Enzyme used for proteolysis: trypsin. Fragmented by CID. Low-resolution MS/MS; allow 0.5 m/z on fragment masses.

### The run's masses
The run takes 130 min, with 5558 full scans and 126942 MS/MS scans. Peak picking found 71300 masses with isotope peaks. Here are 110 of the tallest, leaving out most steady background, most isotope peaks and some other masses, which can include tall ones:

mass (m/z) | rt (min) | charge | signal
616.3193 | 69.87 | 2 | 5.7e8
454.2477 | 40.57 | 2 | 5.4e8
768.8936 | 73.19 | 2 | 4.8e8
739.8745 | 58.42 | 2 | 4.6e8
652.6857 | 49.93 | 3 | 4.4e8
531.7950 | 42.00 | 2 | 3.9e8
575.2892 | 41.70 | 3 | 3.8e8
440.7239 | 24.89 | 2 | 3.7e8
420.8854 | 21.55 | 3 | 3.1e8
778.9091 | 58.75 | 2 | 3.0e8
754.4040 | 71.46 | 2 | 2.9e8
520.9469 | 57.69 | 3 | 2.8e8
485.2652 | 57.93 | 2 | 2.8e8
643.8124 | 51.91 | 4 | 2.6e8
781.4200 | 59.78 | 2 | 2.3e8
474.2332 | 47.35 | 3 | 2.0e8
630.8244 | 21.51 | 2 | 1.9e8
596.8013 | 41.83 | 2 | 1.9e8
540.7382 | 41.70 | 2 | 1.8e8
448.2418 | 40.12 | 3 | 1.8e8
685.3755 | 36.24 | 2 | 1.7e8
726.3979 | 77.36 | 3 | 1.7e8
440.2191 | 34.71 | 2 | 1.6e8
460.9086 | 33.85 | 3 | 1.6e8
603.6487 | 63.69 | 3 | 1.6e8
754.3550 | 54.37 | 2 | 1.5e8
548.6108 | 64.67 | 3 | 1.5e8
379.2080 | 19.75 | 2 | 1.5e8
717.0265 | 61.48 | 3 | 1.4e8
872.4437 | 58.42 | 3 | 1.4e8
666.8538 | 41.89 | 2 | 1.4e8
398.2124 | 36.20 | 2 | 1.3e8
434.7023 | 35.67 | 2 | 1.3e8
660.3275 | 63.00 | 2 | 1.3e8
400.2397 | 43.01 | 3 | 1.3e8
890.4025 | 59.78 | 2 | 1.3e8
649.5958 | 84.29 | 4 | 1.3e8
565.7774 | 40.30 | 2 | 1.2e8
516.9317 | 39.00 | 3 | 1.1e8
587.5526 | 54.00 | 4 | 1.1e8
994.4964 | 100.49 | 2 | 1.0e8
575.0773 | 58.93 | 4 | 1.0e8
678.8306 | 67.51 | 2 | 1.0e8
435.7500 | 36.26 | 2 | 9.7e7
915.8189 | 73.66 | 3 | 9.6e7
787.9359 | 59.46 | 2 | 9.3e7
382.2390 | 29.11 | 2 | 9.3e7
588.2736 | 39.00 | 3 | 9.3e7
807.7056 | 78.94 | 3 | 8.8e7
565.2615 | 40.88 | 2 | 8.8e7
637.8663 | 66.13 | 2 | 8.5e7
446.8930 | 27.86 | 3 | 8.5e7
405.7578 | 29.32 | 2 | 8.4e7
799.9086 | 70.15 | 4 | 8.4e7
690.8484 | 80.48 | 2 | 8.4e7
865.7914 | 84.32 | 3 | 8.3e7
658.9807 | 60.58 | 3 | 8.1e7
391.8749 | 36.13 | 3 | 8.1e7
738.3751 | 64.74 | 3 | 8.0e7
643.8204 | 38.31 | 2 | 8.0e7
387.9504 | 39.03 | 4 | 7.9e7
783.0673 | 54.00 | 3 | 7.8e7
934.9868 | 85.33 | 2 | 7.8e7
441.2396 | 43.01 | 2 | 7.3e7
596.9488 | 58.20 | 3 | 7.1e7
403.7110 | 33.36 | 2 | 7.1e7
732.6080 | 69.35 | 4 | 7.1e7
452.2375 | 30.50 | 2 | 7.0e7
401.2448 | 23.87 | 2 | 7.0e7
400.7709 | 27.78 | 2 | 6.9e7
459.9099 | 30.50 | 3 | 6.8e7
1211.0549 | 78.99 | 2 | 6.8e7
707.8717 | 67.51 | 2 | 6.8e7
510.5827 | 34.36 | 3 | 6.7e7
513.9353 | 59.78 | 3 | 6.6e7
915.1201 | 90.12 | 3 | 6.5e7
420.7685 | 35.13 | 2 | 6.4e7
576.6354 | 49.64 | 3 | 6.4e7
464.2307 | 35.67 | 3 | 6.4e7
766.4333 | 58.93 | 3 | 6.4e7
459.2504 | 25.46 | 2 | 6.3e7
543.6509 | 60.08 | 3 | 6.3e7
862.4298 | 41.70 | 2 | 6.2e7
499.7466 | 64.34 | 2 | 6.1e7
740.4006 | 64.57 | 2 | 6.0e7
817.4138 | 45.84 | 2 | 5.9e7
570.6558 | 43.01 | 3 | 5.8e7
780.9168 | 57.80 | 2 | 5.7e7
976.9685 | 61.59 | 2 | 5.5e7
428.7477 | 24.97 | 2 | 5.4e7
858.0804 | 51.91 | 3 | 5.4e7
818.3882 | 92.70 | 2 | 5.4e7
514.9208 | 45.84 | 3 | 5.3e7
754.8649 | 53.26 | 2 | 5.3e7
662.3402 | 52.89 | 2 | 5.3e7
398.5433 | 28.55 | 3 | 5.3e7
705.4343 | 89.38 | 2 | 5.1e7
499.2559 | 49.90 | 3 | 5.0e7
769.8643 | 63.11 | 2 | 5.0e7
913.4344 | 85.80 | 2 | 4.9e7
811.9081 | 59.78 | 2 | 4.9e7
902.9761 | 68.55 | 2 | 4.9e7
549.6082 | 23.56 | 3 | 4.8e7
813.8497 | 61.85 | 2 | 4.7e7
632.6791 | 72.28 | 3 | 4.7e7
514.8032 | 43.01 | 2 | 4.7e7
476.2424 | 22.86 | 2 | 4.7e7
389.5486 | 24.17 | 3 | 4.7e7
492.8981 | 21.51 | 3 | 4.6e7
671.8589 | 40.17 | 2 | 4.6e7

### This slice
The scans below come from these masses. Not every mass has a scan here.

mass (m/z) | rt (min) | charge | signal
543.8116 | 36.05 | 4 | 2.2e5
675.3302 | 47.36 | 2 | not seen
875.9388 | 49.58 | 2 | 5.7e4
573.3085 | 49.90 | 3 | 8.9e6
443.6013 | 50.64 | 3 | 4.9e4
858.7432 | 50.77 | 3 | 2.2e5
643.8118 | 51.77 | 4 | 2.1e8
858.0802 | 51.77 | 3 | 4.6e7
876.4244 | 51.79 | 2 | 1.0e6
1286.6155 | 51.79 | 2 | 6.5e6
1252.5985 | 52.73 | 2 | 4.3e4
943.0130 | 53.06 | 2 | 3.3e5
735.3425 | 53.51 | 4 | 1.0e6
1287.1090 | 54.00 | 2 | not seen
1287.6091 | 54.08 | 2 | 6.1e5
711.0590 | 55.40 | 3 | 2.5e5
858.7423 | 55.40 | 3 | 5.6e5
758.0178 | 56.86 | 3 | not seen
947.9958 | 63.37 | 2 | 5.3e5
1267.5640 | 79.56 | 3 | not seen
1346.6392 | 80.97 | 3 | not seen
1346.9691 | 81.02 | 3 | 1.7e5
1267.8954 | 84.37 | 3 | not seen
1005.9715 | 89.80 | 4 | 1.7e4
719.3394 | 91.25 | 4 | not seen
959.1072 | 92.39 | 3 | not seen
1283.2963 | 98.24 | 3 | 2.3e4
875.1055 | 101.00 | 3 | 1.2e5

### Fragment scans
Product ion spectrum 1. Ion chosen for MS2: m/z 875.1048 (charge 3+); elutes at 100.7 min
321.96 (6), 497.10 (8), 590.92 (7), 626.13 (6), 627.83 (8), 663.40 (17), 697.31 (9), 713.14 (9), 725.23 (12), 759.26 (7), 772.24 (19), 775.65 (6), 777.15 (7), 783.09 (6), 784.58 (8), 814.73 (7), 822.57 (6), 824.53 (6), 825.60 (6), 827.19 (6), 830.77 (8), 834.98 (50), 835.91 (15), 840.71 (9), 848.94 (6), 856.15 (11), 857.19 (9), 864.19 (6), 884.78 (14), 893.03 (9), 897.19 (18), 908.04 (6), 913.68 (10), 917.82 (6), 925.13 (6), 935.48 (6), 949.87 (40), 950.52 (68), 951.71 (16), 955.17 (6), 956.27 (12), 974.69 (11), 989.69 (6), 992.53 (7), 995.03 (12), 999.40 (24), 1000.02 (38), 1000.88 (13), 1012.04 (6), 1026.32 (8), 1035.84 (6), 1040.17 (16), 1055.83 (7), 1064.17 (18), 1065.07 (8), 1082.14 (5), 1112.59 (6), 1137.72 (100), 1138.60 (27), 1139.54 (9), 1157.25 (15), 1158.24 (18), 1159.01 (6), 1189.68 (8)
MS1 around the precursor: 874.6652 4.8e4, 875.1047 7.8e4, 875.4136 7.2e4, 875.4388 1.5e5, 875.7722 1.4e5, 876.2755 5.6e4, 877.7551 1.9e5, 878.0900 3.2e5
Top hit: WYFEVMVDEVAPFLTAQATHLR
Confidence: high
Fragment ions: 897.19 y8 | 1157.25 y10 +FL | 663.40 y12^2+ +AP | 713.14 y13^2+ +V | 777.15 y14^2+ +E | 834.98 y15^2+ +D | 884.78 y16^2+ +V | 1000.02 y18^2+ +VM | 1064.17 y19^2+ +E | 1137.72 y20^2+ +F | 497.10 b3 +WYF | 626.13 b4 +E | 856.15 b6 +VM | 955.17 b7 +V | 321.96 a2 | 725.23 y6 or b5 | 949.87 y17^2+ or b16^2+

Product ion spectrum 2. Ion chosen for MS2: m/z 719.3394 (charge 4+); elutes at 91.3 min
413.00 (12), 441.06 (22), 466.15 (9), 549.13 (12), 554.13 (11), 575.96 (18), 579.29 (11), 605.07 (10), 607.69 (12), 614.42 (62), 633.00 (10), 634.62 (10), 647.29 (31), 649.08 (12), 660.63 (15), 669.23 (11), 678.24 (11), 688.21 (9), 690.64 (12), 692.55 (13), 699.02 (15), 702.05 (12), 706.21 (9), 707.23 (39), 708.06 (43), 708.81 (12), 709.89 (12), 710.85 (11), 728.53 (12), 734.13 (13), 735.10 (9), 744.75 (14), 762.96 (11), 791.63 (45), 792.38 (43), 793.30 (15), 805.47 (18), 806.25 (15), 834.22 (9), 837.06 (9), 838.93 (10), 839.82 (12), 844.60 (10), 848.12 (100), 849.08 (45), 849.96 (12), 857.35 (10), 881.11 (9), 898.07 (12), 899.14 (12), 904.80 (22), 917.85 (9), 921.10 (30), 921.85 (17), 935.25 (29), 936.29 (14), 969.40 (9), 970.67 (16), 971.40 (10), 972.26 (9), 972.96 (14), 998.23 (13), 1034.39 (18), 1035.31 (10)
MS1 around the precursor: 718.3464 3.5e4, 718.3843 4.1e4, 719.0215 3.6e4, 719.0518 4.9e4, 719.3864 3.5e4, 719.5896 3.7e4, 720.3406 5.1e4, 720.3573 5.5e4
Top hit: IMKPQDFEYIWQNFVEQEEGESK
Confidence: fairly high
Fragment ions: 549.13 y5 | 678.24 y6 +E | 935.25 y8 +EQ | 1034.39 y9 +V | 805.47 y13^2+ | 970.67 b15^2+ | 971.40 b8-H2O | 921.10 b14^2+ or y22^3+ | 936.29 y8 13C | 1035.31 y9 13C

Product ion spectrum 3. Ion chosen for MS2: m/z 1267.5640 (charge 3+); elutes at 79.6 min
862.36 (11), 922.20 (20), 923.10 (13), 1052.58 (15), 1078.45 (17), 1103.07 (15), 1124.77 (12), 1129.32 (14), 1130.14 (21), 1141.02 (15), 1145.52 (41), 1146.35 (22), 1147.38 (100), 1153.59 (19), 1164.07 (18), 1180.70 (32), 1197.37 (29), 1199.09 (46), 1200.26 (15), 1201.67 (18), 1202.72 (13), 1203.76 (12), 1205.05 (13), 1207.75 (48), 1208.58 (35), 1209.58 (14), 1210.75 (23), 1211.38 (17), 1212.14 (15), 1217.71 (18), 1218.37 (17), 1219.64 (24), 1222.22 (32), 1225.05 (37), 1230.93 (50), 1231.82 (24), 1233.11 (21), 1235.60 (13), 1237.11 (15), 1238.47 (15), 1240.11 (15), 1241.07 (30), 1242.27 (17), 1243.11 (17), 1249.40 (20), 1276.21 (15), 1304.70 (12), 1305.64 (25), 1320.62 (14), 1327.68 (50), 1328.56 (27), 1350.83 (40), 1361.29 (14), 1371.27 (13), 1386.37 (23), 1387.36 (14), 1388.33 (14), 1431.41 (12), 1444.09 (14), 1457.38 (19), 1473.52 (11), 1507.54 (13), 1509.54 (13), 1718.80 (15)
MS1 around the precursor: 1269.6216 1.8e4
Top hit: DASSYLM[Oxidation]MEHVSGALSDLSFGEAPAAPQPSMSSEER
Confidence: medium
Runners-up: DASSYLMM[Oxidation]EHVSGALSDLSFGEAPAAPQPSMSSEER [very low]
The site of the modification is ambiguous.
Fragment ions (top candidate): 922.20 y8 | 1147.38 y10 +PQ | 1218.37 y11 +A | 1386.37 y13 +PA | 1457.38 y14 +A | 1153.59 y22^2+ | 1217.71 y24^2+ +GA | 1509.54 y29^2+ | 1207.75 b23^2+ | 1327.68 b26^2+ +PAA | 1129.32 y10-H2O | 1199.09 b23-H2O^2+ | 923.10 y8 13C | 1387.36 y13 13C

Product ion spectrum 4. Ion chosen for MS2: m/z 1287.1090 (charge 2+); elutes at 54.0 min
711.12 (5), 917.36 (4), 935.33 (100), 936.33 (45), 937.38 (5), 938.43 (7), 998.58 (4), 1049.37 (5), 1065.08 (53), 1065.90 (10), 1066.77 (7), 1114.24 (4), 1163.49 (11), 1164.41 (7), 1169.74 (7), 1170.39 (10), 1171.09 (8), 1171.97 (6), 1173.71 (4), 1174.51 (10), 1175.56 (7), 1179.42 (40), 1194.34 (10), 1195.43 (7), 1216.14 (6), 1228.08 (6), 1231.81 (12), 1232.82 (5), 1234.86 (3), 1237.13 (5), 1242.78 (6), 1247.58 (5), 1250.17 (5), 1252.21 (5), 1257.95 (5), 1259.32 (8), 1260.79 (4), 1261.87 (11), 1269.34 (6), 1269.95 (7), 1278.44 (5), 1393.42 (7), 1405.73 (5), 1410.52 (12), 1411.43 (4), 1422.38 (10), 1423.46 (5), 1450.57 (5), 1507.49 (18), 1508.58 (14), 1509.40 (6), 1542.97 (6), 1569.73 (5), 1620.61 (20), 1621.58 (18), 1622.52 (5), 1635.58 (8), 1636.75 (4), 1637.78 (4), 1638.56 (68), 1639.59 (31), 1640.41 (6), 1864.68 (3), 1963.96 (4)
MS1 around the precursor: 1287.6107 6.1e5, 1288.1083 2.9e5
Top hit: TDLN[Deamidated]HENLKGGDDLDPNYVLSSR
Confidence: fairly high
Fragment ions: 935.33 y8 | 1163.49 y10 +LD | 1450.57 y13 +GDD | 1507.49 y14 +G | 1635.58 y15 +K | 1065.08 y19^2+ | 1179.42 y21^2+ +LN[Deamidated] | 711.12 b6 | 938.43 b8 +NL | 1410.52 b13 | 1638.56 b15 +LD | 917.36 y8-H2O | 1049.37 b9-NH3 | 1620.61 b15-H2O | 936.33 y8 13C | 1164.41 y10 13C | 1411.43 b13 13C | 1508.58 y14 13C | 1636.75 y15 13C | 1639.59 b15 13C

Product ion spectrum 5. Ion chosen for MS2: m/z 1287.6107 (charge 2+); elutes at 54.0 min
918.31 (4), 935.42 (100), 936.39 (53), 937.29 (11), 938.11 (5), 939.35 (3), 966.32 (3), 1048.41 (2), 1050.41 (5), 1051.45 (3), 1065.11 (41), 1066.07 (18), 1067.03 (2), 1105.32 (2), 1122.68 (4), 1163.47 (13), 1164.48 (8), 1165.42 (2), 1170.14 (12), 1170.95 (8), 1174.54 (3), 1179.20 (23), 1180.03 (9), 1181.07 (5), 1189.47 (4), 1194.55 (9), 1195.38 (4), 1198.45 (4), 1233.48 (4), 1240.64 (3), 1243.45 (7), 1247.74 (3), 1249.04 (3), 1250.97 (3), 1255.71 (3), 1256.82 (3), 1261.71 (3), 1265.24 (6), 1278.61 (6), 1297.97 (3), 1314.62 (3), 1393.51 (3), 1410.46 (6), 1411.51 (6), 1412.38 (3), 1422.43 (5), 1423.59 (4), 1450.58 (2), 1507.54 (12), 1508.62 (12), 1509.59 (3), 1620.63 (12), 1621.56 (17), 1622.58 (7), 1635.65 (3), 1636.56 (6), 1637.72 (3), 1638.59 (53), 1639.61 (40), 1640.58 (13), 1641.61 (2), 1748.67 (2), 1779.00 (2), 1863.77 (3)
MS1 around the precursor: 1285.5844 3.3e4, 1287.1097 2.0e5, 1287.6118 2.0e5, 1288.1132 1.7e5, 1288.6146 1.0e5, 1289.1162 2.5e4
Top hit: TDLN[Deamidated]HENLKGGDDLDPNYVLSSR isolated at M+1
Confidence: low
Runners-up: TDLNHEN[Deamidated]LKGGDDLDPNYVLSSR isolated at M+1 [very low]
Fragment ions (top candidate): 935.42 y8 | 1050.41 y9 +D | 1163.47 y10 +L | 1450.58 y13 +GDD | 1507.54 y14 +G | 1635.65 y15 +K | 1748.67 y16 +L | 1065.11 y19^2+ +HEN | 1179.20 y21^2+ +LN[Deamidated] | 1410.46 b13 | 1638.59 b15 +LD | 918.31 y8-NH3 | 1170.14 y21-H2O^2+ | 1048.41 b9-H2O | 1105.32 b10-H2O | 1620.63 b15-H2O | 1621.56 b15-NH3 | 936.39 y8 13C | 1051.45 y9 13C | 1164.48 y10 13C | 1411.51 b13 13C | 1508.62 y14 13C | 1622.58 b15-NH3 13C | 1639.61 b15 13C

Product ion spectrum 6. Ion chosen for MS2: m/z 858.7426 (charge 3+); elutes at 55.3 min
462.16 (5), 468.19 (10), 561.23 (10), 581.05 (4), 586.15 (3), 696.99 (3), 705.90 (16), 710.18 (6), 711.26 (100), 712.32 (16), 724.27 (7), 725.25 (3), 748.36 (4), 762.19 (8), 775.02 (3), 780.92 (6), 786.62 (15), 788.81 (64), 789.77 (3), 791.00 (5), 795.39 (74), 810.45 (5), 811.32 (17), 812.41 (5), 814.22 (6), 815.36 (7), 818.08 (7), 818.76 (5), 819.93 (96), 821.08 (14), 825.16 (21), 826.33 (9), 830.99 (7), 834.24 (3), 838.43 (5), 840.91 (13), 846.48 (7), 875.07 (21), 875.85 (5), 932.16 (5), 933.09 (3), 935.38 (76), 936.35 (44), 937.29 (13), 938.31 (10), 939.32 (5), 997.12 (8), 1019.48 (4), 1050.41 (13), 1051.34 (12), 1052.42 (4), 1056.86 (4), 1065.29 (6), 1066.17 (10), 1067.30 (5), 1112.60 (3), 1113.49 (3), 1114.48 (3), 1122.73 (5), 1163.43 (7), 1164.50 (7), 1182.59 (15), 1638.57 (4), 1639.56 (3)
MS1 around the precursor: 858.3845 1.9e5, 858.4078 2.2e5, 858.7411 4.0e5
Top hit: TDLNHEN[Deamidated]LKGGDDLDPNYVLSSR isolated at M+1
Confidence: fairly high
Fragment ions: 462.16 y4 | 561.23 y5 +V | 724.27 y6 +Y | 838.43 y7 +N | 935.38 y8 +P | 468.19 y8^2+ | 1050.41 y9 +D | 875.07 y16^2+ | 997.12 y18^2+ +EN[Deamidated] | 1122.73 y20^2+ +NH | 786.62 y21^3+ +L | 581.05 b5 | 710.18 b6 +E | 825.16 b7 +N[Deamidated] | 705.90 b13^2+ | 762.19 b14^2+ +L | 1638.57 b15 +D | 819.93 b15^2+ | 811.32 b15-NH3^2+ or b15-H2O^2+ | 725.25 y6 13C | 826.33 b7 13C | 936.35 y8 13C | 1639.56 b15 13C

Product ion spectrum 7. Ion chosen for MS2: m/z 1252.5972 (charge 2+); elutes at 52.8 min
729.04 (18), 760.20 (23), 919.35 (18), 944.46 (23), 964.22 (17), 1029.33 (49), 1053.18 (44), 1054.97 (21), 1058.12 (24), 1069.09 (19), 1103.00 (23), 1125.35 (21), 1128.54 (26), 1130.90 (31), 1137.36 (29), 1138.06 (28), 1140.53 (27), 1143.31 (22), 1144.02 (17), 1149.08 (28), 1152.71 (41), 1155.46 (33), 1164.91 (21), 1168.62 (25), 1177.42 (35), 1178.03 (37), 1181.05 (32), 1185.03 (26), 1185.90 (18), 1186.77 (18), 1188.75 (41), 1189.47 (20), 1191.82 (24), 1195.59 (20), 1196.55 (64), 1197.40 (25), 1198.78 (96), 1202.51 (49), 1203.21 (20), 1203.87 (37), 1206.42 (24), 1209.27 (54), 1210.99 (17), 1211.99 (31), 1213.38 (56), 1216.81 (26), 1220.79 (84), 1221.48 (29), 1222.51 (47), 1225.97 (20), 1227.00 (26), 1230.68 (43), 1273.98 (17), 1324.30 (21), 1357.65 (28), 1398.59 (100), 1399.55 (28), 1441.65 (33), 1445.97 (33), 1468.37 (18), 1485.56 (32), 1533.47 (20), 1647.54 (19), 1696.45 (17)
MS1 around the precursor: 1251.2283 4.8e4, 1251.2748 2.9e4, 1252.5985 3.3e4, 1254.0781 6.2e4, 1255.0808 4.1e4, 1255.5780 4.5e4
Top hit: GSSAVTNELC[Carbamidomethyl]SPPGSSNVAGTSLSPK
Confidence: fairly high
Fragment ions: 760.20 y8 | 1398.59 y15 | 1485.56 y16 +S | 944.46 y19^2+ +ELC[Carbamidomethyl] | 1203.21 b12 | 1357.65 b14 +PG | 729.04 b8-NH3 | 1399.55 y15 13C

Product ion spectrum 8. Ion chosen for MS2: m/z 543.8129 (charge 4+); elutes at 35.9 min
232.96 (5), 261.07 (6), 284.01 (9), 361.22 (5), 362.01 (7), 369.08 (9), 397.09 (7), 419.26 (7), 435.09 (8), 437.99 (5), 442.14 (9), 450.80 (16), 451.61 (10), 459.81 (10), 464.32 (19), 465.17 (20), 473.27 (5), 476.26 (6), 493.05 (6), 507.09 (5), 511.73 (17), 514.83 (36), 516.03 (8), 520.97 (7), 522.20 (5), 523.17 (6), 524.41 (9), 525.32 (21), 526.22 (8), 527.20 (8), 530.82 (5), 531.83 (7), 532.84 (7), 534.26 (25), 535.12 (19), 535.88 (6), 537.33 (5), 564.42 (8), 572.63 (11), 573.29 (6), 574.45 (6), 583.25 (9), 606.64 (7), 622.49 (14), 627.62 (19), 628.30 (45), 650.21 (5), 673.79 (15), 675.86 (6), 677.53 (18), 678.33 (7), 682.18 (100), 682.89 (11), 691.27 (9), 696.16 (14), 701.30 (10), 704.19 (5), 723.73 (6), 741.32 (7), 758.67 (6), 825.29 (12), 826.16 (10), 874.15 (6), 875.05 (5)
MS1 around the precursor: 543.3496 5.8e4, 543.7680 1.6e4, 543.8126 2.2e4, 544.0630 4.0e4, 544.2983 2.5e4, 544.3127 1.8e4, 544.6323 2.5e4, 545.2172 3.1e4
Top hit: KPEAPPAKVPEVPKEVVTEK
Confidence: high
Fragment ions: 476.26 y4 | 514.83 y9^2+ | 628.30 y11^2+ +PE | 677.53 y12^2+ +V | 874.15 y16^2+ | 583.25 y16^3+ | 682.18 y19^3+ +PEA | 523.17 b5 | 691.27 b7 +PA | 459.81 b9^2+ +KV | 622.49 b12^2+ +PEV

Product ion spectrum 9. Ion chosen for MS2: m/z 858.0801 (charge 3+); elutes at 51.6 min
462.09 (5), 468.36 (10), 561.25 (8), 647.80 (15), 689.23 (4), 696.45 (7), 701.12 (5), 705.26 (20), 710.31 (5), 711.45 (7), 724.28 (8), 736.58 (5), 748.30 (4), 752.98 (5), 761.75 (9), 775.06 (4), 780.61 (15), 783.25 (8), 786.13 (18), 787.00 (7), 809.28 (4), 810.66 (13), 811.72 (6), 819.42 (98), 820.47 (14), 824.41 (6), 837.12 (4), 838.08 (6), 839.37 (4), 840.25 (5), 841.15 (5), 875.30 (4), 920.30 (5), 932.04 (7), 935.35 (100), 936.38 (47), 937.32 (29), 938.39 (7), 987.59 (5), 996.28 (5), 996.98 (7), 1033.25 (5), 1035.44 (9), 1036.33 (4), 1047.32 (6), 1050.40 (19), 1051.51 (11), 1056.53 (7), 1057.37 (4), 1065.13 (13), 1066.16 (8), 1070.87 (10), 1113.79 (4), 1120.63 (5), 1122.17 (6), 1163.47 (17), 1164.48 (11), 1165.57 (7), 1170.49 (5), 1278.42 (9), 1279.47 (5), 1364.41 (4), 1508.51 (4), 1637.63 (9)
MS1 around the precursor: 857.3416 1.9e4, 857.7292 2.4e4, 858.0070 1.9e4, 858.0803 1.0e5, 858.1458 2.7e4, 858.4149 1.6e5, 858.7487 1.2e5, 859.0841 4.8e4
Compared with scan 4, the neutral mass is about 0.98 Da lighter. Shared peaks include that scan's y8, y10 and y19^2+.
Top hit: TDLNHENLKGGDDLDPNYVLSSR
Confidence: high
Fragment ions: 462.09 y4 | 561.25 y5 +V | 724.28 y6 +Y | 935.35 y8 +PN | 468.36 y8^2+ | 1050.40 y9 +D | 1163.47 y10 +L | 1278.42 y11 +D | 932.04 y17^2+ | 996.28 y18^2+ +E | 1065.13 y19^2+ +H | 1122.17 y20^2+ +N | 786.13 y21^3+ +L | 647.80 b12^2+ | 705.26 b13^2+ +D | 761.75 b14^2+ +L | 1637.63 b15 +D | 819.42 b15^2+ | 809.28 y15-H2O^2+ | 920.30 b8-NH3 | 810.66 b15-H2O^2+ or b15-NH3^2+ | 936.38 y8 13C | 1051.51 y9 13C | 1164.48 y10 13C | 1279.47 y11 13C

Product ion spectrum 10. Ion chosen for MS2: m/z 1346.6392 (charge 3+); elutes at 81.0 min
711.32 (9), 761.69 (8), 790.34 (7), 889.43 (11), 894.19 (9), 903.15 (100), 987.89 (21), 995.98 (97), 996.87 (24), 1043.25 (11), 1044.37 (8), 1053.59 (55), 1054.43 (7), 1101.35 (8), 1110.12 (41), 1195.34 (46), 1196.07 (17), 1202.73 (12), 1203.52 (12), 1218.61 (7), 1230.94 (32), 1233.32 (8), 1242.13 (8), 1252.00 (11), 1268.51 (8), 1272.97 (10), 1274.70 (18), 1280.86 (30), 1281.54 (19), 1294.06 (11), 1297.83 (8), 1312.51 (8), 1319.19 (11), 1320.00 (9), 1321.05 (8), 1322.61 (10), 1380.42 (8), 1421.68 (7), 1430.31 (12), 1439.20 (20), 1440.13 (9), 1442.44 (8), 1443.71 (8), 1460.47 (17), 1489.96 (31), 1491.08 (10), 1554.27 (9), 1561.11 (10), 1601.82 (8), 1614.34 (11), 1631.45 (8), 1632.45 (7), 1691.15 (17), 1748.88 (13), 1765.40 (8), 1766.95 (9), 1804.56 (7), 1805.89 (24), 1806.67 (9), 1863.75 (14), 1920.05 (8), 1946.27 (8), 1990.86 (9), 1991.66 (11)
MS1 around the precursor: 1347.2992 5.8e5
Top hit: QAIDDDC[Carbamidomethyl]NQTGQMTAGLLDWPQGTFASQVTLEGDKVK
Confidence: high
Fragment ions: 889.43 y8 | 1274.70 y12 | 1421.68 y13 +F | 711.32 y13^2+ | 903.15 y17^2+ | 1990.86 y18 +W | 995.98 y18^2+ | 1053.59 y19^2+ +D | 1110.12 y20^2+ +L | 1195.34 y22^2+ +GL | 1230.94 y23^2+ +A | 1281.54 y24^2+ +T | 1439.20 y27^2+ +GQM | 1489.96 y28^2+ +T | 1554.27 y29^2+ +Q | 1691.15 y31^2+ +C[Carbamidomethyl]N | 1805.89 y33^2+ +DD | 1863.75 y34^2+ +D | 1920.05 y35^2+ +I | 1218.61 b11 | 1101.35 y20-H2O^2+ | 1430.31 y27-H2O^2+ | 1601.82 y30-H2O^2+ | 1460.47 b13-NH3 | 1946.27 b36^2+ or y36-H2O^2+

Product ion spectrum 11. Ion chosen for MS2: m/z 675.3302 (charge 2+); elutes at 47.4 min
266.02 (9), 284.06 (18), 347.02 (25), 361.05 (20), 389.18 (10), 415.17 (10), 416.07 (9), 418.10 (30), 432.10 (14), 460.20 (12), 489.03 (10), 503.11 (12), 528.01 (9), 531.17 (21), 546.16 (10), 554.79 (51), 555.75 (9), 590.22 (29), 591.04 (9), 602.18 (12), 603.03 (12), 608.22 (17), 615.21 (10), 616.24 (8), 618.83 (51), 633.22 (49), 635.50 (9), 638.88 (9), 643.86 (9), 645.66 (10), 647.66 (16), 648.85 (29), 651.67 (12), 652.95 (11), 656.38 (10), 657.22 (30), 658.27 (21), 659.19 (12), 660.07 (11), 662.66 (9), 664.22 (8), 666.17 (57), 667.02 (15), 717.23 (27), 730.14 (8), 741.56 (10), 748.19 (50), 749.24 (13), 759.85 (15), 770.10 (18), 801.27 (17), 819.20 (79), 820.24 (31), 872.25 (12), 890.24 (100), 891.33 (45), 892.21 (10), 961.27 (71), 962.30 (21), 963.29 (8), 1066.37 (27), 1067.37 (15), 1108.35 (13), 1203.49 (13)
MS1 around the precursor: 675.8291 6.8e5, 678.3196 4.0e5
Top hit: IGAFAAADSFDHK
Confidence: high
Fragment ions: 284.06 y2 +HK | 546.16 y4 +FD | 633.22 y5 +S | 748.19 y6 +D | 819.20 y7 +A | 890.24 y8 +A | 961.27 y9 +A | 1108.35 y10 +F | 554.79 y10^2+ | 590.22 y11^2+ +A | 618.83 y12^2+ +G | 389.18 b4 | 460.20 b5 +A | 531.17 b6 +A | 602.18 b7 +A | 717.23 b8 +D | 1066.37 b11 +SFD | 1203.49 b12 +H | 266.02 y2-H2O | 615.21 y5-H2O | 730.14 y6-H2O | 801.27 y7-H2O | 872.25 y8-H2O | 361.05 a4 | 432.10 a5 | 666.17 prec-H2O^2+ | 749.24 y6 13C | 820.24 y7 13C | 891.33 y8 13C | 962.30 y9 13C | 1067.37 b11 13C

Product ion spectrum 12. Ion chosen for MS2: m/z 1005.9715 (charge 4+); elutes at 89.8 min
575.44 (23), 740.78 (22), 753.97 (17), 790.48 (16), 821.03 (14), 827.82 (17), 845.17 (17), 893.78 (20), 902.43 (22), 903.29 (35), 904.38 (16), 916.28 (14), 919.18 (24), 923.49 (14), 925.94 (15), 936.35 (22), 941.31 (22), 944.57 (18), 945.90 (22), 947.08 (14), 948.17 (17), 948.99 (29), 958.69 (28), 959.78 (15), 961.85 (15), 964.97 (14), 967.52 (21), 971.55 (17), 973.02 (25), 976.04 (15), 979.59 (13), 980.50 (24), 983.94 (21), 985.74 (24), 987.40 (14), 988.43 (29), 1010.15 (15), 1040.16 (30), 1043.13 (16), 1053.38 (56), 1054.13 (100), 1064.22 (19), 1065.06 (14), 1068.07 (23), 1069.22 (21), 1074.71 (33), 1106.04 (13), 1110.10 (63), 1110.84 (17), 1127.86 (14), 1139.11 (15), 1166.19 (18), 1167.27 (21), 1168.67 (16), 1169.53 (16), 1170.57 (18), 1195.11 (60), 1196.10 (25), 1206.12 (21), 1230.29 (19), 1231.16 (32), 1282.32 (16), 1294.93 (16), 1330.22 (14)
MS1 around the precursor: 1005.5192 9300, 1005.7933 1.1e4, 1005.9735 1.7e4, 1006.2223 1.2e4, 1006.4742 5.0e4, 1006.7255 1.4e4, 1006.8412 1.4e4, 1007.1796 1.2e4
Relative to scan 10, this peptide measures about 17.04 Da lighter. Recurring here: that scan's y17^2+, y19^2+, y20^2+ and y22^2+.
Top hit: [Gln->pyro-Glu]-QAIDDDC[Carbamidomethyl]NQTGQMTAGLLDWPQGTFASQVTLEGDKVK
Confidence: fairly high
Fragment ions: 988.43 y9 | 903.29 y17^2+ | 1053.38 y19^2+ +DW | 1110.10 y20^2+ +L | 1195.11 y22^2+ +GL | 958.69 b18^2+ | 971.55 y9-NH3

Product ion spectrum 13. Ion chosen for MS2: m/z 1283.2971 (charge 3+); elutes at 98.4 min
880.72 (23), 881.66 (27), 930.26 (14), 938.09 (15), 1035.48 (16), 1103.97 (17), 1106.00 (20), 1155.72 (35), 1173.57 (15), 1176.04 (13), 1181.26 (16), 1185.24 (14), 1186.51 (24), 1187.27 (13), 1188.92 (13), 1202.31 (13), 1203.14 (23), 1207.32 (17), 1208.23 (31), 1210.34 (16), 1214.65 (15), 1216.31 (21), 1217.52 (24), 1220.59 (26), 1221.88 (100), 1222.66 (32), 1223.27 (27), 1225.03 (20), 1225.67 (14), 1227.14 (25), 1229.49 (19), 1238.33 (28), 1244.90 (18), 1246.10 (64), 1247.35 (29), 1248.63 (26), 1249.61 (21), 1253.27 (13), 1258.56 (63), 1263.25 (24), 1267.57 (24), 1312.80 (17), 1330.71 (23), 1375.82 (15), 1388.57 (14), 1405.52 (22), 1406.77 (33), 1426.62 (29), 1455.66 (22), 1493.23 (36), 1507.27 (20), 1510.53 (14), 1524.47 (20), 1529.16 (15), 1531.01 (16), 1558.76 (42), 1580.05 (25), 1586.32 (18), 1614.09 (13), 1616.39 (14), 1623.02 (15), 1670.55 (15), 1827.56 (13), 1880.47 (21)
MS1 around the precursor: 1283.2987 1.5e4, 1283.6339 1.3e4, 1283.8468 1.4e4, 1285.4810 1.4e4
Top hit: unassigned

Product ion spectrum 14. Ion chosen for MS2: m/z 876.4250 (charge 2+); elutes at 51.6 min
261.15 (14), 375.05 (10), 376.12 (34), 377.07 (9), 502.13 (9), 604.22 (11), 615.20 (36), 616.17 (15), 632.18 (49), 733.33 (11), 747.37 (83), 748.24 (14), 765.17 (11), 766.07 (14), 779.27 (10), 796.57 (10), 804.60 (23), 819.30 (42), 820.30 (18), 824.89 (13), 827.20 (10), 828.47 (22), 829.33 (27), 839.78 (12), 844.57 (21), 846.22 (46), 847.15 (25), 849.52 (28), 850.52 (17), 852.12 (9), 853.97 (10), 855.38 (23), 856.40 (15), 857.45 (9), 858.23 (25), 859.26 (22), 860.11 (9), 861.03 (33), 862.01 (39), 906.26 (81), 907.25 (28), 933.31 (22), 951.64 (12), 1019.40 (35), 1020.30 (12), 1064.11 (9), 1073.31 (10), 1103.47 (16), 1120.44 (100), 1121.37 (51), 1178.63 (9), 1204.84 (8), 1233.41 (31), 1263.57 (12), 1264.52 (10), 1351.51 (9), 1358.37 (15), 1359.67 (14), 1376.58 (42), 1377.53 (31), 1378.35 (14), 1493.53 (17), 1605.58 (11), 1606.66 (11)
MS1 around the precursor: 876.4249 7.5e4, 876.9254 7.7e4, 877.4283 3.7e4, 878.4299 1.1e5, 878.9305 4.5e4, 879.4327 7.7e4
Top hit: SGNPYITLSSQDIN[Deamidated]NK
Confidence: low
Runners-up: SGNPYITLSSQDINN[Deamidated]K [very low]; SGNPYITLSSQ[Deamidated]DINNK [very low]
The site of the modification is ambiguous.
Fragment ions (top candidate): 261.15 y2 +NK | 376.12 y3 +N[Deamidated] | 604.22 y5 +DI | 819.30 y7 +SQ | 906.26 y8 +S | 1019.40 y9 +L | 1120.44 y10 +T | 1233.41 y11 +I | 1493.53 y13 +PY | 747.37 y13^2+ | 632.18 b6 | 733.33 b7 +T | 846.22 b8 +L | 933.31 b9 +S | 1263.57 b12 +SQD | 1376.58 b13 +I | 1605.58 b15 +N[Deamidated]N | 1103.47 y10-NH3 | 502.13 b5-NH3 | 615.20 b6-NH3 | 829.33 b8-NH3 | 377.07 y3 13C | 616.17 b6-NH3 13C | 820.30 y7 13C | 847.15 b8 13C | 907.25 y8 13C | 1121.37 y10 13C | 1264.52 b12 13C | 1377.53 b13 13C | 1606.66 b15 13C

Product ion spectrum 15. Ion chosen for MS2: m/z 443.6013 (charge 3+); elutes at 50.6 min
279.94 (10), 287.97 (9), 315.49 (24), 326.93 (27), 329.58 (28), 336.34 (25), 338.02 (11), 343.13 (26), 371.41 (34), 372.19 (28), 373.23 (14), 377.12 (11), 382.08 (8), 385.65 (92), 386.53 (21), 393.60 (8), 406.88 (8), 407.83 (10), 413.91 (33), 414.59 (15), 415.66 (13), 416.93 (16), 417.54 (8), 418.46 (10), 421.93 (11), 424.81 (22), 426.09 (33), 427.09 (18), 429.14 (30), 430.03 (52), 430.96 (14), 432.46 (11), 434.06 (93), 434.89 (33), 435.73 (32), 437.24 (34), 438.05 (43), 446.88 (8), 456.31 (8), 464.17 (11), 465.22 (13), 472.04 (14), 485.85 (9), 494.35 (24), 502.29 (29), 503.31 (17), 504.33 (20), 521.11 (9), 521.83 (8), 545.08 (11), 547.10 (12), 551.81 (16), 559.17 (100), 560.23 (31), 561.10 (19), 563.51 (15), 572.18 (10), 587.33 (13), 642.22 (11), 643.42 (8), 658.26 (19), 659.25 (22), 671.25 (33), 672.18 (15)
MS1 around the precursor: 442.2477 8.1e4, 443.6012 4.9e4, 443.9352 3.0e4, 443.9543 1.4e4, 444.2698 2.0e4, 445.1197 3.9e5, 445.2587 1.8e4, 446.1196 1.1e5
Top hit: KITLSQVGDVLR
Confidence: high
Fragment ions: 287.97 y2 +LR | 502.29 y4 +DV | 559.17 y5 +G | 658.26 y6 +V | 329.58 y6^2+ | 393.60 y7^2+ +Q | 437.24 y8^2+ +S | 343.13 b3 +KIT | 456.31 b4 +L | 671.25 b6 +SQ | 336.34 b6^2+ | 385.65 b7^2+ +V | 560.23 y5 13C | 672.18 b6 13C

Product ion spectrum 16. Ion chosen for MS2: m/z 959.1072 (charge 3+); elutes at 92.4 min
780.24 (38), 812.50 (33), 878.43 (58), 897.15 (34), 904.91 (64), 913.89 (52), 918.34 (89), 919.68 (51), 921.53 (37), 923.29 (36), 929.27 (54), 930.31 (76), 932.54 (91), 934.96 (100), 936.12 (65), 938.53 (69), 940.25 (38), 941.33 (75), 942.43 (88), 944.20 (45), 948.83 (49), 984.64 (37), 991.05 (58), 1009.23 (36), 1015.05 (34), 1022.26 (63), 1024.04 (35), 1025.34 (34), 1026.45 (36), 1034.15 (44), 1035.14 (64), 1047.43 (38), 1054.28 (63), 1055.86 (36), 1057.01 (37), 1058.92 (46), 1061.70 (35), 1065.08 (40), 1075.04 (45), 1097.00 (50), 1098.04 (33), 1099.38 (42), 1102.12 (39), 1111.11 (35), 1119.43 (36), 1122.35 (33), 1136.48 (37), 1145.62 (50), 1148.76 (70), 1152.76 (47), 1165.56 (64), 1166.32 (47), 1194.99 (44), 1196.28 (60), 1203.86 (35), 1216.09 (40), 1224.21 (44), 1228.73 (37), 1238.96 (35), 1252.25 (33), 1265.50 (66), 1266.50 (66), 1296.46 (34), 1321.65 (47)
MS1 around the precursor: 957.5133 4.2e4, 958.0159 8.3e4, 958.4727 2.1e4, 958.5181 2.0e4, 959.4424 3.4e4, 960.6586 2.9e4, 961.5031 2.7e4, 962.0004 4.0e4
Top hit: IMKPQDFEYIWQN[Deamidated]FVEQEEGESK
Confidence: low
Runners-up: IMKPQDFEYIWQNFVEQ[Deamidated]EEGESK [very low]; IMKPQDFEYIWQ[Deamidated]NFVEQEEGESK [very low]
The site of the modification is ambiguous.
Fragment ions (top candidate): 1296.46 y11 | 944.20 y15^2+ | 1203.86 y19^2+ | 1252.25 y20^2+ +P | 1228.73 b19^2+ | 1321.65 b21^2+ +GE | 921.53 b14^2+ or y22^3+

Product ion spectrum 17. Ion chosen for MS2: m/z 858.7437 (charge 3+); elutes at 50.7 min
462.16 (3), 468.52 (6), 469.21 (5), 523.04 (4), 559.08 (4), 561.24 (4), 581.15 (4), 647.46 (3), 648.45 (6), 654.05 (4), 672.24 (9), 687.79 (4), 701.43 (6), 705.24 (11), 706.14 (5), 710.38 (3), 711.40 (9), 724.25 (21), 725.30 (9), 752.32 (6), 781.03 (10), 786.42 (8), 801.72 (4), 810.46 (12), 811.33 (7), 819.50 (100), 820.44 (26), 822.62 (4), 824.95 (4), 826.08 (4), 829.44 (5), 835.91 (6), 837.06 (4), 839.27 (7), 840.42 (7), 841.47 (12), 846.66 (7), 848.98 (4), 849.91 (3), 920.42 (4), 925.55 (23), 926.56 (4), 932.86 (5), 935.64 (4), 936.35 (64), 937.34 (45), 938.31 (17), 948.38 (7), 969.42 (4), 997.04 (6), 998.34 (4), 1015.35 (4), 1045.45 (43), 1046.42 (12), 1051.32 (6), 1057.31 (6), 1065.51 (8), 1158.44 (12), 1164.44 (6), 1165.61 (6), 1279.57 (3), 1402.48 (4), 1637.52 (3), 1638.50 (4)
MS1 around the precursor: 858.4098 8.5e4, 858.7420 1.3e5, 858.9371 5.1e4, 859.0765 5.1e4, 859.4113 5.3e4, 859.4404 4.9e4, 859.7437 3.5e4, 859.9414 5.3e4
Top hit: TDLNHENLKGGDDLDPN[Deamidated]YVLSSR isolated at M+1
Confidence: fairly high
Fragment ions: 462.16 y4 | 561.24 y5 +V | 724.25 y6 +Y | 839.27 y7 +N[Deamidated] | 936.35 y8 +P | 1051.32 y9 +D | 1164.44 y10 +L | 1279.57 y11 +D | 997.04 y18^2+ | 581.15 b5 | 705.24 b13^2+ | 1637.52 b15 +LD | 819.50 b15^2+ | 925.55 b17^2+ +PN[Deamidated] | 810.46 b15-H2O^2+ or y15-NH3^2+ | 725.30 y6 13C | 1638.50 b15 13C

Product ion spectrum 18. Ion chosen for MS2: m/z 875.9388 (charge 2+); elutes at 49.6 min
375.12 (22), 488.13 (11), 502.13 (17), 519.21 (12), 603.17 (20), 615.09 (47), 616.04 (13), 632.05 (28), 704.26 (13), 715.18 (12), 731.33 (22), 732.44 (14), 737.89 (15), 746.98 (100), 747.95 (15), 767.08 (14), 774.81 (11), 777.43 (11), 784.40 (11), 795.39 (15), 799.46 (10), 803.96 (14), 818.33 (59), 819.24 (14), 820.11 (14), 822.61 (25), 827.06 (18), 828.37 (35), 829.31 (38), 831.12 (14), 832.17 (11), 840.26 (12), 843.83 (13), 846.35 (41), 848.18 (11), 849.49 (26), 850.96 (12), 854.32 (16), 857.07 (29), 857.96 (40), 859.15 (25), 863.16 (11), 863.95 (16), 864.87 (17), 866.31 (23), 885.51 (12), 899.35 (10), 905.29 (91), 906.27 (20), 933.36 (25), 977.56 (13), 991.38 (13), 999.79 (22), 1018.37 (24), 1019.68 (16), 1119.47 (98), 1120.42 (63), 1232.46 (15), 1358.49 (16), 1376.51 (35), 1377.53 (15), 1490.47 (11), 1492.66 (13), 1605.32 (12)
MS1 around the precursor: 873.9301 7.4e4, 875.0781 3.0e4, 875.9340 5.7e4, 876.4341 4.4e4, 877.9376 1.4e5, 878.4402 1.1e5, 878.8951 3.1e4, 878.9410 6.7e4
Top hit: SGNPYITLSSQDINNK
Confidence: high
Fragment ions: 375.12 y3 +NNK | 488.13 y4 +I | 603.17 y5 +D | 731.33 y6 +Q | 818.33 y7 +S | 905.29 y8 +S | 1018.37 y9 +L | 1119.47 y10 +T | 1232.46 y11 +I | 1492.66 y13 +PY | 746.98 y13^2+ | 803.96 y14^2+ +N | 519.21 b5 | 846.35 b8 +ITL | 933.36 b9 +S | 1376.51 b13 | 1490.47 b14 +N | 502.13 b5-NH3 | 615.09 b6-NH3 | 715.18 b7-H2O | 828.37 b8-H2O | 829.31 b8-NH3 | 1358.49 b13-H2O | 616.04 b6-NH3 13C | 819.24 y7 13C | 906.27 y8 13C | 1120.42 y10 13C | 1377.53 b13 13C

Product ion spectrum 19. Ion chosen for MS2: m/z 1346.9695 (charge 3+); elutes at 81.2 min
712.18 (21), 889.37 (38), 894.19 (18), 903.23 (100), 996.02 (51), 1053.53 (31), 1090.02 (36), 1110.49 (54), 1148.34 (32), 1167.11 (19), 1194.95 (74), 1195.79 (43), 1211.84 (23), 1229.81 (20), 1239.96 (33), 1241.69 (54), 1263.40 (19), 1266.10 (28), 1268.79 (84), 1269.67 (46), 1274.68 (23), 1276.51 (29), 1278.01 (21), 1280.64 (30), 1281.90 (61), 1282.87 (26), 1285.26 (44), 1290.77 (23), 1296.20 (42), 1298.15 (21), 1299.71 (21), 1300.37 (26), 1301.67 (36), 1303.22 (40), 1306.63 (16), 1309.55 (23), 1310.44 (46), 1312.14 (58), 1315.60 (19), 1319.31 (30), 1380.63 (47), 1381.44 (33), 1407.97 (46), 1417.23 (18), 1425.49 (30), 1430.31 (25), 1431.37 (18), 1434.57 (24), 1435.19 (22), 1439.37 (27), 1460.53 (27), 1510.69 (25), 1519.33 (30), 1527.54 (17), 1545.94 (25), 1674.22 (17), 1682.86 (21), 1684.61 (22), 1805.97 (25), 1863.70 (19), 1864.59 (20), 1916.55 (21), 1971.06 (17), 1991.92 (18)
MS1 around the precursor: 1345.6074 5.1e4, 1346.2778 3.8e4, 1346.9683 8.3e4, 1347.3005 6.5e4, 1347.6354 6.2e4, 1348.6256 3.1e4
Top hit: QAIDDDC[Carbamidomethyl]NQTGQMTAGLLDWPQGTFASQVTLEGDKVK isolated at M+1
Confidence: medium
Fragment ions: 889.37 y8 | 1274.68 y12 | 903.23 y17^2+ | 996.02 y18^2+ +W | 1053.53 y19^2+ +D | 1110.49 y20^2+ +L | 1167.11 y21^2+ +L | 1194.95 y22^2+ +G | 1439.37 y27^2+ | 1805.97 y33^2+ | 1863.70 y34^2+ +D | 1309.55 b24^2+ | 1430.31 y27-H2O^2+ | 1460.53 b13-NH3

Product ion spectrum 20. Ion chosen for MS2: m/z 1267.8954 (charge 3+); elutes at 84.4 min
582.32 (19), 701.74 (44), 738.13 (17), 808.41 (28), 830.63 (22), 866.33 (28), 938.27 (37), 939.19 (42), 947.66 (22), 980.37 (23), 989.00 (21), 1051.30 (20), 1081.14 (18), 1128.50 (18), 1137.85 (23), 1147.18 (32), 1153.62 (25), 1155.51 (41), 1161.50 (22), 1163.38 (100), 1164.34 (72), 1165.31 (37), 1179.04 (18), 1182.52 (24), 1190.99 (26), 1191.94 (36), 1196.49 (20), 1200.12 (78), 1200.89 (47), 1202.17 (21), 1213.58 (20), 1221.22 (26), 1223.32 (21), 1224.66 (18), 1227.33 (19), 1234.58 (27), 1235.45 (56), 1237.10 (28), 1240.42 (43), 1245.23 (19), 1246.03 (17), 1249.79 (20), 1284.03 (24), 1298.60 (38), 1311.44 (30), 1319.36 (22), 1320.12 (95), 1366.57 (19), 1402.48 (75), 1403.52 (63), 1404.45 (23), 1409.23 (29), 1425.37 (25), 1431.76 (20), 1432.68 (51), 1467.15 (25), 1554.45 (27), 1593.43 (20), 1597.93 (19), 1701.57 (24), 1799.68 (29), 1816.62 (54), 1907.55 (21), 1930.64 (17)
Top hit: DASSYLMMEHVSGALSDLSFGEAPAAPQPSM[Oxidation]SSEER isolated at M+1
Confidence: fairly high
Fragment ions: 938.27 y8 | 1163.38 y10 +PQ | 582.32 y10^2+ | 1234.58 y11 +A | 1402.48 y13 +PA | 701.74 y13^2+ | 947.66 y18^2+ | 1161.50 y22^2+ | 1907.55 b18 | 1200.12 b23^2+ | 1284.03 b25^2+ +PA | 1319.36 b26^2+ +A | 1597.93 b31^2+ | 989.00 b19-H2O^2+ | 1155.51 b22-H2O^2+ | 1190.99 b23-H2O^2+ | 1164.34 y10 13C | 1403.52 y13 13C

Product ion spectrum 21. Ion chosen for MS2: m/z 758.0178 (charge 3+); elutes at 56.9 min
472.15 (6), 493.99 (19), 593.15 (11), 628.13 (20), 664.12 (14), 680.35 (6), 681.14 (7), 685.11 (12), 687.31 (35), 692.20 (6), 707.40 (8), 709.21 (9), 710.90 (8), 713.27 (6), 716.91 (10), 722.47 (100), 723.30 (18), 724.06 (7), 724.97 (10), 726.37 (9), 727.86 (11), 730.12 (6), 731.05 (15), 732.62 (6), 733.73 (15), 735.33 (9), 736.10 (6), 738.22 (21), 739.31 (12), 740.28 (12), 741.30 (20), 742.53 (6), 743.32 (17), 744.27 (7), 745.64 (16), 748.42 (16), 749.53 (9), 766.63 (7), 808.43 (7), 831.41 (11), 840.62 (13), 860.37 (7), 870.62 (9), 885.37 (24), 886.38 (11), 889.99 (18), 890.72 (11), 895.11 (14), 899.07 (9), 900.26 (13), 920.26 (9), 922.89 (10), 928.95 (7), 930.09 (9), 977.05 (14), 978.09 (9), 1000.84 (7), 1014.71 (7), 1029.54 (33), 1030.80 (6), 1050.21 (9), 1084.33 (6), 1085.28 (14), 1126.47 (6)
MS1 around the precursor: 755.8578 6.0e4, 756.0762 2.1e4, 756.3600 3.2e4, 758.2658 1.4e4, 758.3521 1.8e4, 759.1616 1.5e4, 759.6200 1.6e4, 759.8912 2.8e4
Top hit: TLTVSGLREDDAEEYVCESR
Confidence: medium
Fragment ions: 493.99 y4 | 593.15 y5 +V | 885.37 y7 +EY | 1085.28 y9 +AE | 722.47 y12^2+ +EDD | 1029.54 y18^2+ | 840.62 b15^2+ | 889.99 b16^2+ +V | 738.22 y6-H2O | 831.41 b15-H2O^2+ | 739.31 y6-H2O 13C | 886.38 y7 13C

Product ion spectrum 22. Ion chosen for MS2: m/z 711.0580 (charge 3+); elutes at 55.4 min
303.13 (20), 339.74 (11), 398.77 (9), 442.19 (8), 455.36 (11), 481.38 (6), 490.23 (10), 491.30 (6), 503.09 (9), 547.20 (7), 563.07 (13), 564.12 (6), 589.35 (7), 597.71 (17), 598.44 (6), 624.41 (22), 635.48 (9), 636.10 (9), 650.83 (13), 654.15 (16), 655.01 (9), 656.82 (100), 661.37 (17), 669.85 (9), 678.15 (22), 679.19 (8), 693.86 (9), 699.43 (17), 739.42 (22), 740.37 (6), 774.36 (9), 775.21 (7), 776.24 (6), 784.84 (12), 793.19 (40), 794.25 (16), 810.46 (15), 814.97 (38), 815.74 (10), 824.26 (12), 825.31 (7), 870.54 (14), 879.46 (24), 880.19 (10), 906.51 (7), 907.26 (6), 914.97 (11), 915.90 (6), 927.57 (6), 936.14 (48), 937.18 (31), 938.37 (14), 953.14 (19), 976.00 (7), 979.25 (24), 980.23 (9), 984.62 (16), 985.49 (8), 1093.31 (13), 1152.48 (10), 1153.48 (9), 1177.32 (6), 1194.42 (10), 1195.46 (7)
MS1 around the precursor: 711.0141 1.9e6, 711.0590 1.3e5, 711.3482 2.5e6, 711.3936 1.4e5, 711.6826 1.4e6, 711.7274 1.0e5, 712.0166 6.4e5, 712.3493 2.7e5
Top hit: no peptide assigned

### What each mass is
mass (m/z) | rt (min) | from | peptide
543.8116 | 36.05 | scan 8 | KPEAPPAKVPEVPKEVVTEK
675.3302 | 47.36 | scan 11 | IGAFAAADSFDHK
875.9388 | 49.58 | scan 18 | SGNPYITLSSQDINNK
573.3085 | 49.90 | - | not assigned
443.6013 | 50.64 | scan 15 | KITLSQVGDVLR
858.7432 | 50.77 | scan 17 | TDLNHENLKGGDDLDPN[Deamidated]YVLSSR isolated at M+1
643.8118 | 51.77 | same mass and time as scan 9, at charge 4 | TDLNHENLKGGDDLDPNYVLSSR
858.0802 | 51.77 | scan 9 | TDLNHENLKGGDDLDPNYVLSSR
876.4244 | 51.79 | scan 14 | SGNPYITLSSQDIN[Deamidated]NK (site uncertain)
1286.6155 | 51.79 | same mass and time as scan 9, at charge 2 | TDLNHENLKGGDDLDPNYVLSSR
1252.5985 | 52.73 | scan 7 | GSSAVTNELC[Carbamidomethyl]SPPGSSNVAGTSLSPK
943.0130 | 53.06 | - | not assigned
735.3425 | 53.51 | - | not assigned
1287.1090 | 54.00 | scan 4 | TDLN[Deamidated]HENLKGGDDLDPNYVLSSR
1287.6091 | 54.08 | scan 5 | TDLN[Deamidated]HENLKGGDDLDPNYVLSSR isolated at M+1 (uncertain)
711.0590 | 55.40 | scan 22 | not assigned
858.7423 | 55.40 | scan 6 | TDLNHEN[Deamidated]LKGGDDLDPNYVLSSR isolated at M+1
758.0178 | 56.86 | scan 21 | TLTVSGLREDDAEEYVCESR (uncertain)
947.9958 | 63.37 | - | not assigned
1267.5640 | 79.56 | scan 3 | DASSYLM[Oxidation]MEHVSGALSDLSFGEAPAAPQPSMSSEER (site uncertain)
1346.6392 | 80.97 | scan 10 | QAIDDDC[Carbamidomethyl]NQTGQMTAGLLDWPQGTFASQVTLEGDKVK
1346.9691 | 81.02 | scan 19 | QAIDDDC[Carbamidomethyl]NQTGQMTAGLLDWPQGTFASQVTLEGDKVK isolated at M+1 (uncertain)
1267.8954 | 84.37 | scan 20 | DASSYLMMEHVSGALSDLSFGEAPAAPQPSM[Oxidation]SSEER isolated at M+1
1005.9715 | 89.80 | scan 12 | [Gln->pyro-Glu]-QAIDDDC[Carbamidomethyl]NQTGQMTAGLLDWPQGTFASQVTLEGDKVK
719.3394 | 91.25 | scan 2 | IMKPQDFEYIWQNFVEQEEGESK
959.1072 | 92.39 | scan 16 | IMKPQDFEYIWQN[Deamidated]FVEQEEGESK (site uncertain)
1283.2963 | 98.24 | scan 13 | not assigned
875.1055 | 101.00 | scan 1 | WYFEVMVDEVAPFLTAQATHLR